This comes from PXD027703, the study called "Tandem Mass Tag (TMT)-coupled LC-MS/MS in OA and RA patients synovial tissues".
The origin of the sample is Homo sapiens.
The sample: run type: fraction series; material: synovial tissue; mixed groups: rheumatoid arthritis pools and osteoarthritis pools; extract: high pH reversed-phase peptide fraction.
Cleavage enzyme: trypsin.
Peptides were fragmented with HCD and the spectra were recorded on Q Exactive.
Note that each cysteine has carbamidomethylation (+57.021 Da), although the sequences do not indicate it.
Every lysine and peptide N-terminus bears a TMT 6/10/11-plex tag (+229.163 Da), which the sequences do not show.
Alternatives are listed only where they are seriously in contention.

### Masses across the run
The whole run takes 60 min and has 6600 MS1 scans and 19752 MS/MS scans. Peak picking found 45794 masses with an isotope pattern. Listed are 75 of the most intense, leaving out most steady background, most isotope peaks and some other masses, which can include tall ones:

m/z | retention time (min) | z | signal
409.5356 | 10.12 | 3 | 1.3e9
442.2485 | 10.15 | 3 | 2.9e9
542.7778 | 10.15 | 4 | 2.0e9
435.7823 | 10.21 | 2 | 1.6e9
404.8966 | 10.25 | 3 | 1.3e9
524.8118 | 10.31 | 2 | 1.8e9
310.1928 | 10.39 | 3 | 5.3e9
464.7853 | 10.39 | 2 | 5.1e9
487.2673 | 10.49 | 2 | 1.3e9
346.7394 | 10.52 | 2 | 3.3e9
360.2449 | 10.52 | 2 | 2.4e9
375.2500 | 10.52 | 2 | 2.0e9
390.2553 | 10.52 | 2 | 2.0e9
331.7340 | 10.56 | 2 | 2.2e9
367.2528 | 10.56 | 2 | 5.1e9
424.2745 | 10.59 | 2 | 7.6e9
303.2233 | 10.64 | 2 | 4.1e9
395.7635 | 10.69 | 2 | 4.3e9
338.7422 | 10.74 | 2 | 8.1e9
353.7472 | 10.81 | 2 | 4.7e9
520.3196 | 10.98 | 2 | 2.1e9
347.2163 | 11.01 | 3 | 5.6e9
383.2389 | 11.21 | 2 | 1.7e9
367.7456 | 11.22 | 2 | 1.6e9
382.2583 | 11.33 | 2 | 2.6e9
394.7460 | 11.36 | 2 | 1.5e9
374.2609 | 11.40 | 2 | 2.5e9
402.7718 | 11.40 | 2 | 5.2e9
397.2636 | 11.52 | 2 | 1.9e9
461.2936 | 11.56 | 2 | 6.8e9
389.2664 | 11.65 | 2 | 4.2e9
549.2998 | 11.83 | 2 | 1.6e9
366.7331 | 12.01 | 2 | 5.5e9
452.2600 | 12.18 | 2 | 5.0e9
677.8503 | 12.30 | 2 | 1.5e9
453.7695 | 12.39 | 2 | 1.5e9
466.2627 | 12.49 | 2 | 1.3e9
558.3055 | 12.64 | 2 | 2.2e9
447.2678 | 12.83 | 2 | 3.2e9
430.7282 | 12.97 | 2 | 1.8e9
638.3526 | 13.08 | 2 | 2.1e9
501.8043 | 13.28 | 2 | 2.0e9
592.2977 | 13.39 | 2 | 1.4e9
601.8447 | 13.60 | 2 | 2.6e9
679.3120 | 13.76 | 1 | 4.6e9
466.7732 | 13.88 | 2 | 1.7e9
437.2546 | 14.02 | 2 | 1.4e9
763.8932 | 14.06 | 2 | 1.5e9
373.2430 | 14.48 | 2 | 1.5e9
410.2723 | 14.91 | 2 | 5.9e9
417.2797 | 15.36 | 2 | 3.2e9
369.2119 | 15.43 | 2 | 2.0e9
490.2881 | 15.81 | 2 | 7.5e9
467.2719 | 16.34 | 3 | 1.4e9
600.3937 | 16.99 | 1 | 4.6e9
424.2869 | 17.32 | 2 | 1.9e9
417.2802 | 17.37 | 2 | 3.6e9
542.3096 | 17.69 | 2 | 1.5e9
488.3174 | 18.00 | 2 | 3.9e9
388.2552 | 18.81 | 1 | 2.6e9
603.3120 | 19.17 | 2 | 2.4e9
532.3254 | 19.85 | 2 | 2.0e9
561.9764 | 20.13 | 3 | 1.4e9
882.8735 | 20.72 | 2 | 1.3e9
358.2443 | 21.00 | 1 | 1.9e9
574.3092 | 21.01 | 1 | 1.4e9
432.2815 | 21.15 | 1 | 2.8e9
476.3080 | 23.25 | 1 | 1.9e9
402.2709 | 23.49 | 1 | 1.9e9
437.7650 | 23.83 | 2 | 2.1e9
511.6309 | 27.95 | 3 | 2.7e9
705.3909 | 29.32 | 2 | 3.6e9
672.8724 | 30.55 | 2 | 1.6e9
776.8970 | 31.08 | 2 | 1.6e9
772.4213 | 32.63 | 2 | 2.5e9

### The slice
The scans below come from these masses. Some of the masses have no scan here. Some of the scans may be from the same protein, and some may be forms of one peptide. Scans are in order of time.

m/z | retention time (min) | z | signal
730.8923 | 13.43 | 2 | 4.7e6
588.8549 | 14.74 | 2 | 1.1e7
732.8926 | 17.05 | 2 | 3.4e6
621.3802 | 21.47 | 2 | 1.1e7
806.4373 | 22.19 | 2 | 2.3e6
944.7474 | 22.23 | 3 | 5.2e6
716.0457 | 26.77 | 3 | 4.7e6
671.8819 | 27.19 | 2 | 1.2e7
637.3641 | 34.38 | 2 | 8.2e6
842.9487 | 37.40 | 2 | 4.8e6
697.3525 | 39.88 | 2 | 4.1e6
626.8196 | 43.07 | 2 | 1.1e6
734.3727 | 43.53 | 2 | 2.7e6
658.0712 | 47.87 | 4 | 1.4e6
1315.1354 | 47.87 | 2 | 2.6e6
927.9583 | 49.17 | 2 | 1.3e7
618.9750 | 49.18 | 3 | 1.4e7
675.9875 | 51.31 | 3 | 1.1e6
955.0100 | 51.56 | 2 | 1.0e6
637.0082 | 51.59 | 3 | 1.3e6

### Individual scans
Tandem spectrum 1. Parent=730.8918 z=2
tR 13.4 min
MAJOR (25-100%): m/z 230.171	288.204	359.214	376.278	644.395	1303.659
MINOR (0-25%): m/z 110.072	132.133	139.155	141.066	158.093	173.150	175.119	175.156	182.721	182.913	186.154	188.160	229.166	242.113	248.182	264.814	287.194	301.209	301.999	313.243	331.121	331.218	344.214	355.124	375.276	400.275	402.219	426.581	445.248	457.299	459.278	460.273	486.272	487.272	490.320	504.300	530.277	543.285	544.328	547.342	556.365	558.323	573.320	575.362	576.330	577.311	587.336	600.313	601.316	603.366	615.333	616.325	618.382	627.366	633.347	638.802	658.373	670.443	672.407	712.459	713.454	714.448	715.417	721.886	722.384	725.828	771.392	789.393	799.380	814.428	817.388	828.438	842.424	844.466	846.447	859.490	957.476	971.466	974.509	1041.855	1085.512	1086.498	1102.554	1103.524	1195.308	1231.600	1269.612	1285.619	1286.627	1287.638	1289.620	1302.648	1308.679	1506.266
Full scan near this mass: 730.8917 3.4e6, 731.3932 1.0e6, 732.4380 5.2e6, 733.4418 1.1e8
Ions assigned:
376.278: y1
490.320: y2
547.342: y3
644.395: y4
846.447: y6
974.509: y7
359.214: b1
487.272: b2
615.333: b3
817.388: b5
971.466: b7
1085.512: b8
627.366: y4-NH3
828.438: y6-H2O
957.476: y7-NH3
543.285: y8-NH3++
799.380: b5-H2O
331.218: a1
459.278: a2
587.336: a3
789.393: a5
721.886: parent-H2O++
722.384: parent-NH3++
242.113: internal-SPG
230.171: intact tag
Ranked matches:
1. EQQDSPGNK, very strong
Protein: Alpha-2-antiplasmin (SERPINF2, P08697)

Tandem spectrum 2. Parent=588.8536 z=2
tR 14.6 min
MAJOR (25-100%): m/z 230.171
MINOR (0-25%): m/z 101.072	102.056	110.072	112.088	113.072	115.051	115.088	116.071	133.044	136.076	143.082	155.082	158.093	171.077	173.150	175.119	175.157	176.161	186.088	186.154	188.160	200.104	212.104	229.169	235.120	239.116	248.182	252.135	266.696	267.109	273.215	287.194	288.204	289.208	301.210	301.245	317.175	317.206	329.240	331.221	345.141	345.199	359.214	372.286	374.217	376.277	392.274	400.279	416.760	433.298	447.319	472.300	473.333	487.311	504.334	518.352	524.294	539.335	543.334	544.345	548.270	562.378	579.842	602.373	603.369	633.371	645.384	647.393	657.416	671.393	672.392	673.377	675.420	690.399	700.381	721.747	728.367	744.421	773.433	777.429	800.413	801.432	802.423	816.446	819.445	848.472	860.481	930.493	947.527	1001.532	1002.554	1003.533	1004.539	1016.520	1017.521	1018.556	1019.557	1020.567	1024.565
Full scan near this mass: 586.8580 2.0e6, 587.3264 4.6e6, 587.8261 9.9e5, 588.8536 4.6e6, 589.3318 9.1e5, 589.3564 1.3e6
Ions assigned:
376.277: y1
504.334: y2
633.371: y3
690.399: y4
777.429: y5
848.472: y6
329.240: b1
400.279: b2
487.311: b3
673.377: b5
801.432: b6
672.392: y4-H2O
301.245: a1
372.286: a2
773.433: a6
579.842: parent-H2O++
345.141: internal-ASGE
101.072: Q immonium
102.056: E immonium
230.171: intact tag
Ranked matches:
1. VASGEQK, strong
Protein: Transforming growth factor beta-1-induced transcript 1 protein (TGFB1I1, O43294)

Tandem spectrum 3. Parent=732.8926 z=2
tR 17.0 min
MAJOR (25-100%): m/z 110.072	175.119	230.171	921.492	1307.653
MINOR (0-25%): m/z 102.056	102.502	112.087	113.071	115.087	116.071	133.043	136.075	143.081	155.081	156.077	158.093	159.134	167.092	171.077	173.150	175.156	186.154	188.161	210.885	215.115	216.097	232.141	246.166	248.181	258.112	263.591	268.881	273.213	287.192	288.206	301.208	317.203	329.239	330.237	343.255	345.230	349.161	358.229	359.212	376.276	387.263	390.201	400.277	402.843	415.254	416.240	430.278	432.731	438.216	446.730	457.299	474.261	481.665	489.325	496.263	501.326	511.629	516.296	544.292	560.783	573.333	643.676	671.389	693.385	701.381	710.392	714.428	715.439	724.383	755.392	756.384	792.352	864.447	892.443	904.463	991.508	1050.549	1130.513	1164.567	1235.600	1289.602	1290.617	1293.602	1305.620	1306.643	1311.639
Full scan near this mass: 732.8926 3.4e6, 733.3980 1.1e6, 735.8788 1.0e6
Ions assigned:
175.119: y1
232.141: y2
345.230: y3
474.261: y4
573.333: y5
710.392: y6
921.492: y8
1050.549: y9
1164.567: y10
301.208: b1
415.254: b2
544.292: b3
755.392: b5
892.443: b6
446.730: b6++
991.508: b7
496.263: b7++
560.783: b8++
158.093: y1-NH3
215.115: y2-NH3
904.463: y8-NH3
438.216: b6-NH3++
273.213: a1
387.263: a2
516.296: a3
724.383: parent-NH3++
349.161: internal-PNH
102.056: E immonium
110.072: H immonium
112.087: R-NH3 immonium
230.171: intact tag
Ranked matches:
1. ANEPNHVELGR, very strong
Protein: Vacuolar protein sorting-associated protein 18 homolog (VPS18, Q9P253)

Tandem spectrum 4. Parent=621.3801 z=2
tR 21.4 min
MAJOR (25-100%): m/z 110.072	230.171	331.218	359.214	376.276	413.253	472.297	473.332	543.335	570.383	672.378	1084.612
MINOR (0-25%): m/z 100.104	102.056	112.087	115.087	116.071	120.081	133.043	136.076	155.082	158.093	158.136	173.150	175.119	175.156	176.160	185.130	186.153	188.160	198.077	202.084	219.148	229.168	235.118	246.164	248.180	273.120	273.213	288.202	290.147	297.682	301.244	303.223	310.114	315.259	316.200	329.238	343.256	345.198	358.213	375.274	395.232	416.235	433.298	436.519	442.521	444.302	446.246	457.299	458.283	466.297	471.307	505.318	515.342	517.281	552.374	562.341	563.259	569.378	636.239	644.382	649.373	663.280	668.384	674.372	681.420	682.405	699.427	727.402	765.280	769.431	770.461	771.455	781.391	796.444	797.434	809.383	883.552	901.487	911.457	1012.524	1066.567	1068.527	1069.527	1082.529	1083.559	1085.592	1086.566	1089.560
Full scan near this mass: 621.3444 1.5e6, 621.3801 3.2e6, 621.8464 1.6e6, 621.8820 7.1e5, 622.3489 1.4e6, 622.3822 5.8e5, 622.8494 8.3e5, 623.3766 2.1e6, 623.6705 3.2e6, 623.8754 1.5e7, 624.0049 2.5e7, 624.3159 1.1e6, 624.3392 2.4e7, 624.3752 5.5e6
Ions assigned:
376.276: y1
473.332: y2
570.383: y3
699.427: y4
770.461: y5
883.552: y6
359.214: b1
472.297: b2
543.335: b3
672.378: b4
769.431: b5
552.374: y3-H2O
681.420: y4-H2O
682.405: y4-NH3
331.218: a1
444.302: a2
515.342: a3
644.382: a4
185.130: internal-IA
102.056: E immonium
230.171: intact tag
Ranked matches:
1. EIAEPPK, very strong
Protein: Myosin-binding protein C, fast-type (MYBPC2, Q14324)

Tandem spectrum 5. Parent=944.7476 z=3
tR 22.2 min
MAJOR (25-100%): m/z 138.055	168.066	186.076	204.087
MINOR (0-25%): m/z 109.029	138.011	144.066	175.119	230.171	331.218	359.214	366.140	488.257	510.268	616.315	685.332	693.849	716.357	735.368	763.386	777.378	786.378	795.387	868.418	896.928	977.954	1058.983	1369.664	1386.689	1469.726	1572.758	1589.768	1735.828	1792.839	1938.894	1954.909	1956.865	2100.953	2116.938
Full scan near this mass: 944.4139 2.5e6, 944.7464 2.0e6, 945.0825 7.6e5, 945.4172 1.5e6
Ions assigned:
175.119: y1
510.268: y4
359.214: b1
488.257: b2
616.315: b3
763.386: b4
331.218: a1
138.055: ox HexNAc fragment
144.066: ox HexNAc fragment
168.066: ox HexNAc-2H2O
186.076: ox HexNAc-H2O
204.087: ox HexNAc
366.140: ox HexHexNAc
693.849: Y0++
795.387: Y1++
868.418: Y1+Fuc++
896.928: Y2++
977.954: Y3++
1058.983: Y4++
1386.689: Y0
1589.768: Y1
1735.828: Y1+Fuc
1792.839: Y2
1938.894: Y2+Fuc
1954.909: Y3
2116.938: Y4
230.171: intact tag
Ranked matches:
1. EEQFN[+1444.5339]STFR with an M+1 precursor, strong
Protein: Immunoglobulin heavy constant gamma 2 (IGHG2, P01859)

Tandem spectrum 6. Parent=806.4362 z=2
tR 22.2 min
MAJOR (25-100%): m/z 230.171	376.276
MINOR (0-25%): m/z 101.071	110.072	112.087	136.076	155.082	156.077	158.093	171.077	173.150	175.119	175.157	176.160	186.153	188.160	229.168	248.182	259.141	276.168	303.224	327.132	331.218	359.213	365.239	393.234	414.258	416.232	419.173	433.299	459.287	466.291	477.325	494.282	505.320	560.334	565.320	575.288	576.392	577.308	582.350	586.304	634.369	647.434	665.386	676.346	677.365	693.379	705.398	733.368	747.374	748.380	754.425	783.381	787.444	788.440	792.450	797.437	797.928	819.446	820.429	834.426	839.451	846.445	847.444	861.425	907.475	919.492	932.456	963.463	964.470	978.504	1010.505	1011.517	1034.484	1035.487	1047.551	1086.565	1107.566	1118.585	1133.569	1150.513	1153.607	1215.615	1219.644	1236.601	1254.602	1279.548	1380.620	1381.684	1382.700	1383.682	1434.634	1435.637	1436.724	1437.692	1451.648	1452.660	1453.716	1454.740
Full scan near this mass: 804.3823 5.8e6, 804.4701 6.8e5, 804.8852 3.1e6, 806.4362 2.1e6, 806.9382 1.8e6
Ions assigned:
376.276: y1
505.320: y2
634.369: y3
705.398: y4
820.429: y5
919.492: y6
1047.551: y7
1118.585: y8
1219.644: y9
393.234: b1
494.282: b2
565.320: b3
693.379: b4
792.450: b5
907.475: b6
978.504: b7
1107.566: b8
1236.601: b9
676.346: b4-NH3
365.239: a1
466.291: a2
665.386: a4
797.437: parent-H2O++
797.928: parent-NH3++
101.071: Q immonium
136.076: Y immonium
230.171: intact tag
Ranked matches:
1. YTAQVDAEEK, very strong
Protein: ATP synthase peripheral stalk subunit d, mitochondrial (ATP5PD, O75947)

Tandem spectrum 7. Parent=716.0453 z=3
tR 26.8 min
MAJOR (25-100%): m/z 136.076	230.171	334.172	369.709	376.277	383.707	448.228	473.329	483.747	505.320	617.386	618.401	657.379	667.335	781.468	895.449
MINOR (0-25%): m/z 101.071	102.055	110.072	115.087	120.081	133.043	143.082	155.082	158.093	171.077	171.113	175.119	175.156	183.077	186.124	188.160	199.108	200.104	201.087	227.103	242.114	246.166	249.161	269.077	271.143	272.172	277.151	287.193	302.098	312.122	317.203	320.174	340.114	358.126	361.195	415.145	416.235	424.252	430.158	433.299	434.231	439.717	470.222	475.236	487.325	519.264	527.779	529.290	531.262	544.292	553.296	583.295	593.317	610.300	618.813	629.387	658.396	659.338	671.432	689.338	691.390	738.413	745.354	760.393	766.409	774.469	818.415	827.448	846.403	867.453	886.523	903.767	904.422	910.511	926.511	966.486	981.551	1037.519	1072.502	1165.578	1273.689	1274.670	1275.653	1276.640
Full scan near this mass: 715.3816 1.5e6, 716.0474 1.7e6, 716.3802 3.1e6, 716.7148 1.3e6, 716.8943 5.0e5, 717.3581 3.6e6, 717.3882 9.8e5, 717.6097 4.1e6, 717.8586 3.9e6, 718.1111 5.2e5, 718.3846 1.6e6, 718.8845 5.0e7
Ions assigned:
376.277: y1
505.320: y2
618.401: y3
781.468: y4
910.511: y5
981.551: y6
287.193: b1
424.252: b2
553.296: b3
277.151: b3++
667.335: b4
334.172: b4++
766.409: b5
383.707: b5++
895.449: b6
448.228: b6++
966.486: b7
483.747: b7++
1037.519: b8
519.264: b8++
1165.578: b9
583.295: b9++
618.813: b10++
439.717: b6-NH3++
475.236: b7-NH3++
610.300: b10-NH3++
738.413: a5
867.453: a6
115.087: internal-AA-CO
143.082: internal-AA
183.077: internal-EA-H2O
200.104: internal-AQ
201.087: internal-EA
101.071: Q immonium
102.055: E immonium
110.072: H immonium
136.076: Y immonium
230.171: intact tag
Ranked matches:
1. GHENVEAAQAEYIEK, very strong
Protein: Propionyl-CoA carboxylase beta chain, mitochondrial (PCCB, P05166)

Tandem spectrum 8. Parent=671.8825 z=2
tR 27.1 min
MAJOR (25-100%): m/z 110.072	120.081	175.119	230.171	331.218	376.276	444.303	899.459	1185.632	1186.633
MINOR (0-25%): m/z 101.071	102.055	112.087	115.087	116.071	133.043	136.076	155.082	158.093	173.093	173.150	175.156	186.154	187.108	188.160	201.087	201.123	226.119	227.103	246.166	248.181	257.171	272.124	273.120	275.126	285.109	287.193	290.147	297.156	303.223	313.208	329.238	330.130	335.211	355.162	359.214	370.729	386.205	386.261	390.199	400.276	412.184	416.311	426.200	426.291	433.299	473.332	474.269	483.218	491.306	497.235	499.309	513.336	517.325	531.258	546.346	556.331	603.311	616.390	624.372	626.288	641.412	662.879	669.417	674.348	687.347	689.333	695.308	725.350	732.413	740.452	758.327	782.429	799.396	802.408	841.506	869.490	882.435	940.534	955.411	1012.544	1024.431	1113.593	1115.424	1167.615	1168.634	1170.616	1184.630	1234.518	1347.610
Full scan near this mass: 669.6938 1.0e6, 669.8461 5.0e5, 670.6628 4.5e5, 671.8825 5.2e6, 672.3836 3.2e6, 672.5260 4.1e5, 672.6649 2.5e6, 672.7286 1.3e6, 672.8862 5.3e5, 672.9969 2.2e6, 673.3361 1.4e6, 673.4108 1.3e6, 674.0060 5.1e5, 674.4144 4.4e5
Ions assigned:
175.119: y1
290.147: y2
474.269: y4
603.311: y5
674.348: y6
802.408: y7
899.459: y8
1012.544: y9
331.218: b1
444.303: b2
669.417: b4
740.452: b5
869.490: b6
940.534: b7
1168.634: b9
158.093: y1-NH3
273.120: y2-NH3
386.205: y3-NH3
882.435: y8-NH3
426.291: b2-H2O
303.223: a1
416.311: a2
662.879: parent-H2O++
272.124: internal-AEA
297.156: internal-PQA
426.200: internal-PQAE
497.235: internal-PQAEA
101.071: Q immonium
102.055: E immonium
112.087: R-NH3 immonium
230.171: intact tag
Ranked matches:
1. TLPQAEALDR, very strong
Protein: GTP:AMP phosphotransferase AK3, mitochondrial (AK3, Q9UIJ7)

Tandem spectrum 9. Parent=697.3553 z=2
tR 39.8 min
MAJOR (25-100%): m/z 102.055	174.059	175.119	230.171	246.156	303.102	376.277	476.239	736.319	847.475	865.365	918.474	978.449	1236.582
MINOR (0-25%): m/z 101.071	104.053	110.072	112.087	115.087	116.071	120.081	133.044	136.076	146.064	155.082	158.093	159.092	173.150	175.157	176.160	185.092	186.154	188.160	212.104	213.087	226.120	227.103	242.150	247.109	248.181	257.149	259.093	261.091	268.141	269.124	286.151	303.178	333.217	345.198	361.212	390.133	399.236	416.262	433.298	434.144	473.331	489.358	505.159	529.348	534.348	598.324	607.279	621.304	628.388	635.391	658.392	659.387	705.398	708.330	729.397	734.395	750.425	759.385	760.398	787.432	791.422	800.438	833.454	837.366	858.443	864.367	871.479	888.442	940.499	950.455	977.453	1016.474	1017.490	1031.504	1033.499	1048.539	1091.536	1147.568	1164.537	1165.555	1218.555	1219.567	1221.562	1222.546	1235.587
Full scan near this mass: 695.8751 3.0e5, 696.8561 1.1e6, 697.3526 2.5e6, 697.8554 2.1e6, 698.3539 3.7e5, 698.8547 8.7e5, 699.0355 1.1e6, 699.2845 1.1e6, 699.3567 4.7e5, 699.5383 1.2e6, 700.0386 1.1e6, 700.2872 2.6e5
Ions assigned:
175.119: y1
303.178: y2
416.262: y3
529.348: y4
658.392: y5
787.432: y6
918.474: y7
1033.499: y8
361.212: b1
476.239: b2
607.279: b3
736.319: b4
865.365: b5
978.449: b6
1091.536: b7
158.093: y1-NH3
286.151: y2-NH3
399.236: y3-NH3
1016.474: y8-NH3
333.217: a1
708.330: a4
837.366: a5
950.455: a6
390.133: internal-MEE
505.159: internal-DMEE
101.071: Q immonium
102.055: E immonium
104.053: M immonium
112.087: R-NH3 immonium
230.171: intact tag
Ranked matches:
1. MDMEEIIQR, very strong
Protein: Polyadenylate-binding protein-interacting protein 1 (PAIP1, Q9H074)

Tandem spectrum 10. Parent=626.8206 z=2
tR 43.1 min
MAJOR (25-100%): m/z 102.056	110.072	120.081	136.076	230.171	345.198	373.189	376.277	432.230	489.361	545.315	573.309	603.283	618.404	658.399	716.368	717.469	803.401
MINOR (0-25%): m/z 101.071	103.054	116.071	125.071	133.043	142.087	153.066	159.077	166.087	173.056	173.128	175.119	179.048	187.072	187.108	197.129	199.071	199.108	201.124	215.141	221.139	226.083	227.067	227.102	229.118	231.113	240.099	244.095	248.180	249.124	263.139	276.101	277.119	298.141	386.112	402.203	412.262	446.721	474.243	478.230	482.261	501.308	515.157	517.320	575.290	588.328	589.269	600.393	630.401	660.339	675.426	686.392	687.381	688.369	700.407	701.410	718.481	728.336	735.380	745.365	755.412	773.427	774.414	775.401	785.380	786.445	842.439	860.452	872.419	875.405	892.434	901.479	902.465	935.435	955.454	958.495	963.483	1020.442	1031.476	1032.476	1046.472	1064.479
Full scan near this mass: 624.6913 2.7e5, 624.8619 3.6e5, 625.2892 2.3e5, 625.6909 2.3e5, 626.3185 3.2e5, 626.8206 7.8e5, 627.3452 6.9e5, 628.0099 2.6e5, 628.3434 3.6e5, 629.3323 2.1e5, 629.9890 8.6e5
Ions assigned:
166.087: y1
345.198: b1
432.230: b2
545.315: b3
658.399: b4
901.479: b6
277.119: y2-H2O
803.401: y7-H2O
517.320: a3
630.401: a4
101.071: Q immonium
102.056: E immonium
120.081: F immonium
230.171: intact tag
Ranked matches:
1. DSLLQDGEF, very strong
Protein: Profilin-1 (PFN1, P07737)

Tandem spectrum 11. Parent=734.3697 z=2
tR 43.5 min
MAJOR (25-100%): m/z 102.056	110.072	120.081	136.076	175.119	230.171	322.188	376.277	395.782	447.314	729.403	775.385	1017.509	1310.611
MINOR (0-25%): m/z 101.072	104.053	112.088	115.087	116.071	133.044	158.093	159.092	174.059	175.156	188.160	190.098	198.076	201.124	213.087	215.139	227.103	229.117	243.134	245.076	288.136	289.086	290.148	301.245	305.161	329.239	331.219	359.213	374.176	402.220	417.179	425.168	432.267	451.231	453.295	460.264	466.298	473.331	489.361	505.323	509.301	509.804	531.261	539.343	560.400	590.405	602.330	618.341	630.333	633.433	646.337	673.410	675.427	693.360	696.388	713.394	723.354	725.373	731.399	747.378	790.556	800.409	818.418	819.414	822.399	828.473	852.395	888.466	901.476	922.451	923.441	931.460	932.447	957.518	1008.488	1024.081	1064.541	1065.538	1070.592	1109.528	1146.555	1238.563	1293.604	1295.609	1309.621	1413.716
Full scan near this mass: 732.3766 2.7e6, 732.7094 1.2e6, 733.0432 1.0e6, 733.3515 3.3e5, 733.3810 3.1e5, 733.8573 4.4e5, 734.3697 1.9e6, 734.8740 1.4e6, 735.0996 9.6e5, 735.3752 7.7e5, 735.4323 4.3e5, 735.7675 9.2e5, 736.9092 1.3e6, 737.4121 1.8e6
Ions assigned:
175.119: y1
322.188: y2
451.231: y3
693.360: y5
822.399: y6
1008.488: y7
1109.528: y8
359.213: b1
460.264: b2
646.337: b3
775.385: b4
888.466: b5
1017.509: b6
1146.555: b7
158.093: y1-NH3
305.161: y2-NH3
331.219: a1
432.267: a2
618.341: a3
725.373: parent-H2O++
417.179: internal-TWE
102.056: E immonium
112.088: R-NH3 immonium
120.081: F immonium
159.092: W immonium
230.171: intact tag
Ranked matches:
1. ETWELEEFR, very strong
Protein: Ribosomal biogenesis protein LAS1L (LAS1L, Q9Y4W2)

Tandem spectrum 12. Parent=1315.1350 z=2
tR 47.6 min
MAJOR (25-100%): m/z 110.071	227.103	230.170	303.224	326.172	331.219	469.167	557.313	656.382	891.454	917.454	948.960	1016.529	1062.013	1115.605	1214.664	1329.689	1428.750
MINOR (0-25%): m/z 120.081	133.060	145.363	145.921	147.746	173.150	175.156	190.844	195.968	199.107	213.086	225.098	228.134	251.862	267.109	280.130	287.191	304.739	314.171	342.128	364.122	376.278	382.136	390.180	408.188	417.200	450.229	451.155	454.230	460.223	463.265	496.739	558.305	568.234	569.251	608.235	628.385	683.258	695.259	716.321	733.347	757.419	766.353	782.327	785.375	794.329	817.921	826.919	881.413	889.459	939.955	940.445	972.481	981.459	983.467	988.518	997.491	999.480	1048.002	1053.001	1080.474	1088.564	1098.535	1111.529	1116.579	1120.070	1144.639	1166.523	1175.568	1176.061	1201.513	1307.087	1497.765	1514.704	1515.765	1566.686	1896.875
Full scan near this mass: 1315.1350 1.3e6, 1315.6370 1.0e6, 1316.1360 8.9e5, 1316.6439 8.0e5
Ions assigned:
133.060: y1
280.130: y2
408.188: y3
733.347: y6
1201.513: y10
1514.704: y13
331.219: b1
557.313: b3
656.382: b4
757.419: b5
917.454: b6
1016.529: b7
1115.605: b8
1214.664: b9
1329.689: b10
1428.750: b11
1515.765: b12
826.919: b13++
891.454: b14++
948.960: b15++
997.491: b16++
1062.013: b17++
1111.529: b18++
1175.568: b19++
390.180: y3-H2O
716.321: y6-NH3
1497.765: b12-H2O
817.921: b13-H2O++
939.955: b15-H2O++
1053.001: b17-H2O++
303.224: a1
628.385: a4
889.459: a6
199.107: internal-PE-CO
213.086: internal-DP
225.098: internal-SH
227.103: internal-PE
228.134: internal-VQ
267.109: internal-HE
314.171: internal-VVD
326.172: internal-PEV
342.128: internal-EDP
364.122: internal-HED-H2O
382.136: internal-HED
454.230: internal-PEVQ
460.223: internal-VTCV
469.167: internal-SHED
110.071: H immonium
120.081: F immonium
230.170: intact tag
1176.061: b19++ 13C
Ranked matches:
1. TPEVTCVVVDVSHEDPEVQFN, very strong
Protein: Immunoglobulin heavy constant gamma 2 (IGHG2, P01859)

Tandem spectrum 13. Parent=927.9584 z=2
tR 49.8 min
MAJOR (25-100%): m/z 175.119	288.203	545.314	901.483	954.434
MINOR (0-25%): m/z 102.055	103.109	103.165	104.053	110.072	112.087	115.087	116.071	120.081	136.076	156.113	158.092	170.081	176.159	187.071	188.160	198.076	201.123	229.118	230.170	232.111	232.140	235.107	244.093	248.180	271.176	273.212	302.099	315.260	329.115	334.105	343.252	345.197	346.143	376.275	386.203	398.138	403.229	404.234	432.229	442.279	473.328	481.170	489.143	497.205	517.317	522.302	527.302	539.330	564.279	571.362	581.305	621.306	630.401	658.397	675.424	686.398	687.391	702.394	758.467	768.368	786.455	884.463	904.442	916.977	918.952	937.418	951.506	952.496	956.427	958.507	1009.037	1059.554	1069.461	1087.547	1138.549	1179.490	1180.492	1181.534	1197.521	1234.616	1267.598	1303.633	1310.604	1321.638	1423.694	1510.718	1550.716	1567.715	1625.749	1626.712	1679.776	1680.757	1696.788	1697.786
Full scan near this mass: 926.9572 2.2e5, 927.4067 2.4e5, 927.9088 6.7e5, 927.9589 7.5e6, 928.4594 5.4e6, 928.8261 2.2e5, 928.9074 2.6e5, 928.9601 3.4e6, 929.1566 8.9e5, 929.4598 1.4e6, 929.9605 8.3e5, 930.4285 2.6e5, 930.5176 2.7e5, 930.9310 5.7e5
Relative to scan 10, the neutral mass is about 602.28 Da heavier. The peaks in common include that scan's b1, b2, b3, b4 and b6. Moved by the same mass: that scan's y1 to 768.368 (y6 here).
Ions assigned:
175.119: y1
288.203: y2
403.229: y3
621.306: y5
768.368: y6
954.434: y8
1069.461: y9
1197.521: y10
1310.604: y11
1423.694: y12
1510.718: y13
345.197: b1
432.229: b2
545.314: b3
658.397: b4
786.455: b5
901.483: b6
958.507: b7
1087.547: b8
1234.616: b9
1321.638: b10
1567.715: b12
158.092: y1-NH3
271.176: y2-NH3
386.203: y3-NH3
1180.492: y10-NH3
527.302: b3-H2O
884.463: b6-NH3
1303.633: b10-H2O
404.234: a2
517.317: a3
630.401: a4
1059.554: a8
918.952: parent-H2O++
187.071: internal-GE
201.123: internal-SL
229.118: internal-DL
235.107: internal-FS
244.093: internal-QD
302.099: internal-DGE
334.105: internal-SMD
102.055: E immonium
104.053: M immonium
112.087: R-NH3 immonium
120.081: F immonium
230.170: intact tag
Ranked matches:
1. DSLLQDGEFSMDLR, very strong
Protein: Profilin-1 (PFN1, P07737)

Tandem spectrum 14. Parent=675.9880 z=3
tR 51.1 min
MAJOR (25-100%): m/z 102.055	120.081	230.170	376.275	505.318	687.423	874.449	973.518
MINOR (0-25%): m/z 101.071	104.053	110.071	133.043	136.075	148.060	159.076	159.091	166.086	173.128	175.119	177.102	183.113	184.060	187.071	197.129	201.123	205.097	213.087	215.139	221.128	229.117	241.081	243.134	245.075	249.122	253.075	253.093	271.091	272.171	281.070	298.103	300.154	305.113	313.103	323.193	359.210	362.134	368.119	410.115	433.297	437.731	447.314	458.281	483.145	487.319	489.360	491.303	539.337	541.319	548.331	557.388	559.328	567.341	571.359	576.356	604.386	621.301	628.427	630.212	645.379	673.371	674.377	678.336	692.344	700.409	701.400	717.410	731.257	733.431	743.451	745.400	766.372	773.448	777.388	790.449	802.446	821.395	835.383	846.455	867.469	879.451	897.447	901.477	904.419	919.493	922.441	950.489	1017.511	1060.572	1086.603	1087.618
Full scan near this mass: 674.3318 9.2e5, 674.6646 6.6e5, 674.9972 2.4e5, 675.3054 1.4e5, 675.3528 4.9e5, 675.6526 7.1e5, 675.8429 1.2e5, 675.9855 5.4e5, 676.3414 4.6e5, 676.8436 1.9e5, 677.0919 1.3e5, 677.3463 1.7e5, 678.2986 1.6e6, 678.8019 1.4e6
Ions assigned: no assignments
Ranked matches: unidentified

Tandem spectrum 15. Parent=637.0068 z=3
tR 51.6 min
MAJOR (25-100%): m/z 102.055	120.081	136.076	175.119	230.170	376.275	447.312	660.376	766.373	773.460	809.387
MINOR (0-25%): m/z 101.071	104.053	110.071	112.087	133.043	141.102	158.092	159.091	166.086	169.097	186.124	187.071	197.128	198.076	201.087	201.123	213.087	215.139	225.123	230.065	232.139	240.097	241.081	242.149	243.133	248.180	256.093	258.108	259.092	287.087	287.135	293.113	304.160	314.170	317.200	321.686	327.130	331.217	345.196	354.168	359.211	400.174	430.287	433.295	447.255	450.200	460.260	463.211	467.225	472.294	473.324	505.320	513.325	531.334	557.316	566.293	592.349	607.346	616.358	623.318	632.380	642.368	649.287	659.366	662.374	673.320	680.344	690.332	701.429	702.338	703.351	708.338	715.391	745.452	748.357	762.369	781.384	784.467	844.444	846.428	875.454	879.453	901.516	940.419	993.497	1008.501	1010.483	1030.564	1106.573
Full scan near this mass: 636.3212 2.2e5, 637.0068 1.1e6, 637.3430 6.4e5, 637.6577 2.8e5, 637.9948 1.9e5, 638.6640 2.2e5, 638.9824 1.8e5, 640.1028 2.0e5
Ions assigned:
175.119: y1
304.160: y2
467.225: y3
566.293: y4
766.373: y6
879.453: y7
1008.501: y8
317.200: b1
430.287: b2
531.334: b3
660.376: b4
773.460: b5
901.516: b6
1030.564: b7
158.092: y1-NH3
287.135: y2-NH3
450.200: y3-NH3
748.357: y6-H2O
513.325: b3-H2O
642.368: b4-H2O
632.380: a4
314.170: internal-LEA
101.071: Q immonium
102.055: E immonium
112.087: R-NH3 immonium
136.076: Y immonium
230.170: intact tag
Ranked matches:
1. SLTELQELEAVYER, strong
Protein: Conserved oligomeric Golgi complex subunit 4 (COG4, Q9H9E3)

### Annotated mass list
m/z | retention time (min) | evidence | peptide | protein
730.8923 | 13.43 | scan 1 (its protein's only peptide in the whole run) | EQQDSPGNK | SERPINF2 (rests on one peptide)
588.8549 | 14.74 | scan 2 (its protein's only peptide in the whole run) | VASGEQK | TGFB1I1 (rests on one peptide)
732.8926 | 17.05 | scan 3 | ANEPNHVELGR | VPS18
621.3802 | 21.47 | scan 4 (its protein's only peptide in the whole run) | EIAEPPK | MYBPC2 (rests on one peptide)
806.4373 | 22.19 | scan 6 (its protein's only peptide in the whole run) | YTAQVDAEEK | ATP5PD (rests on one peptide)
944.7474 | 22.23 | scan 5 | EEQFN[+1444.5339]STFR with an M+1 precursor | IGHG2
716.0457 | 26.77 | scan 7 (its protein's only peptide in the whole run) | GHENVEAAQAEYIEK | PCCB (rests on one peptide)
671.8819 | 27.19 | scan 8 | TLPQAEALDR | AK3
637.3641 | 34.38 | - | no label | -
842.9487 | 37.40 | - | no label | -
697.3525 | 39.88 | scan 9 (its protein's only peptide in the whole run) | MDMEEIIQR | PAIP1 (rests on one peptide)
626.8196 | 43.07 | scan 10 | DSLLQDGEF | PFN1
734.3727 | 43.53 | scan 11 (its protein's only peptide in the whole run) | ETWELEEFR | LAS1L (rests on one peptide)
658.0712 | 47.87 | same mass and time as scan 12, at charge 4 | TPEVTCVVVDVSHEDPEVQFN | IGHG2
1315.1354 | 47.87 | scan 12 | TPEVTCVVVDVSHEDPEVQFN | IGHG2
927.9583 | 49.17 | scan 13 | DSLLQDGEFSMDLR | PFN1
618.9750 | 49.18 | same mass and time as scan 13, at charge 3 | DSLLQDGEFSMDLR | PFN1
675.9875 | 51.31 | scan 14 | no label | -
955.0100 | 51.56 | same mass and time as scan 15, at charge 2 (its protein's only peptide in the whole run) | SLTELQELEAVYER | COG4 (rests on one peptide)
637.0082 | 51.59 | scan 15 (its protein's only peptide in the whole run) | SLTELQELEAVYER | COG4 (rests on one peptide)

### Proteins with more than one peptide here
- Scans 5 and 12: 2 peptides of Immunoglobulin heavy constant gamma 2 (IGHG2, P01859). These scans cover residues 135-155 and 172-180 of its 395 residues.
- Scans 10 and 13: 2 peptides of Profilin-1 (PFN1, P07737). These scans cover residues 76-89 of its 140 residues.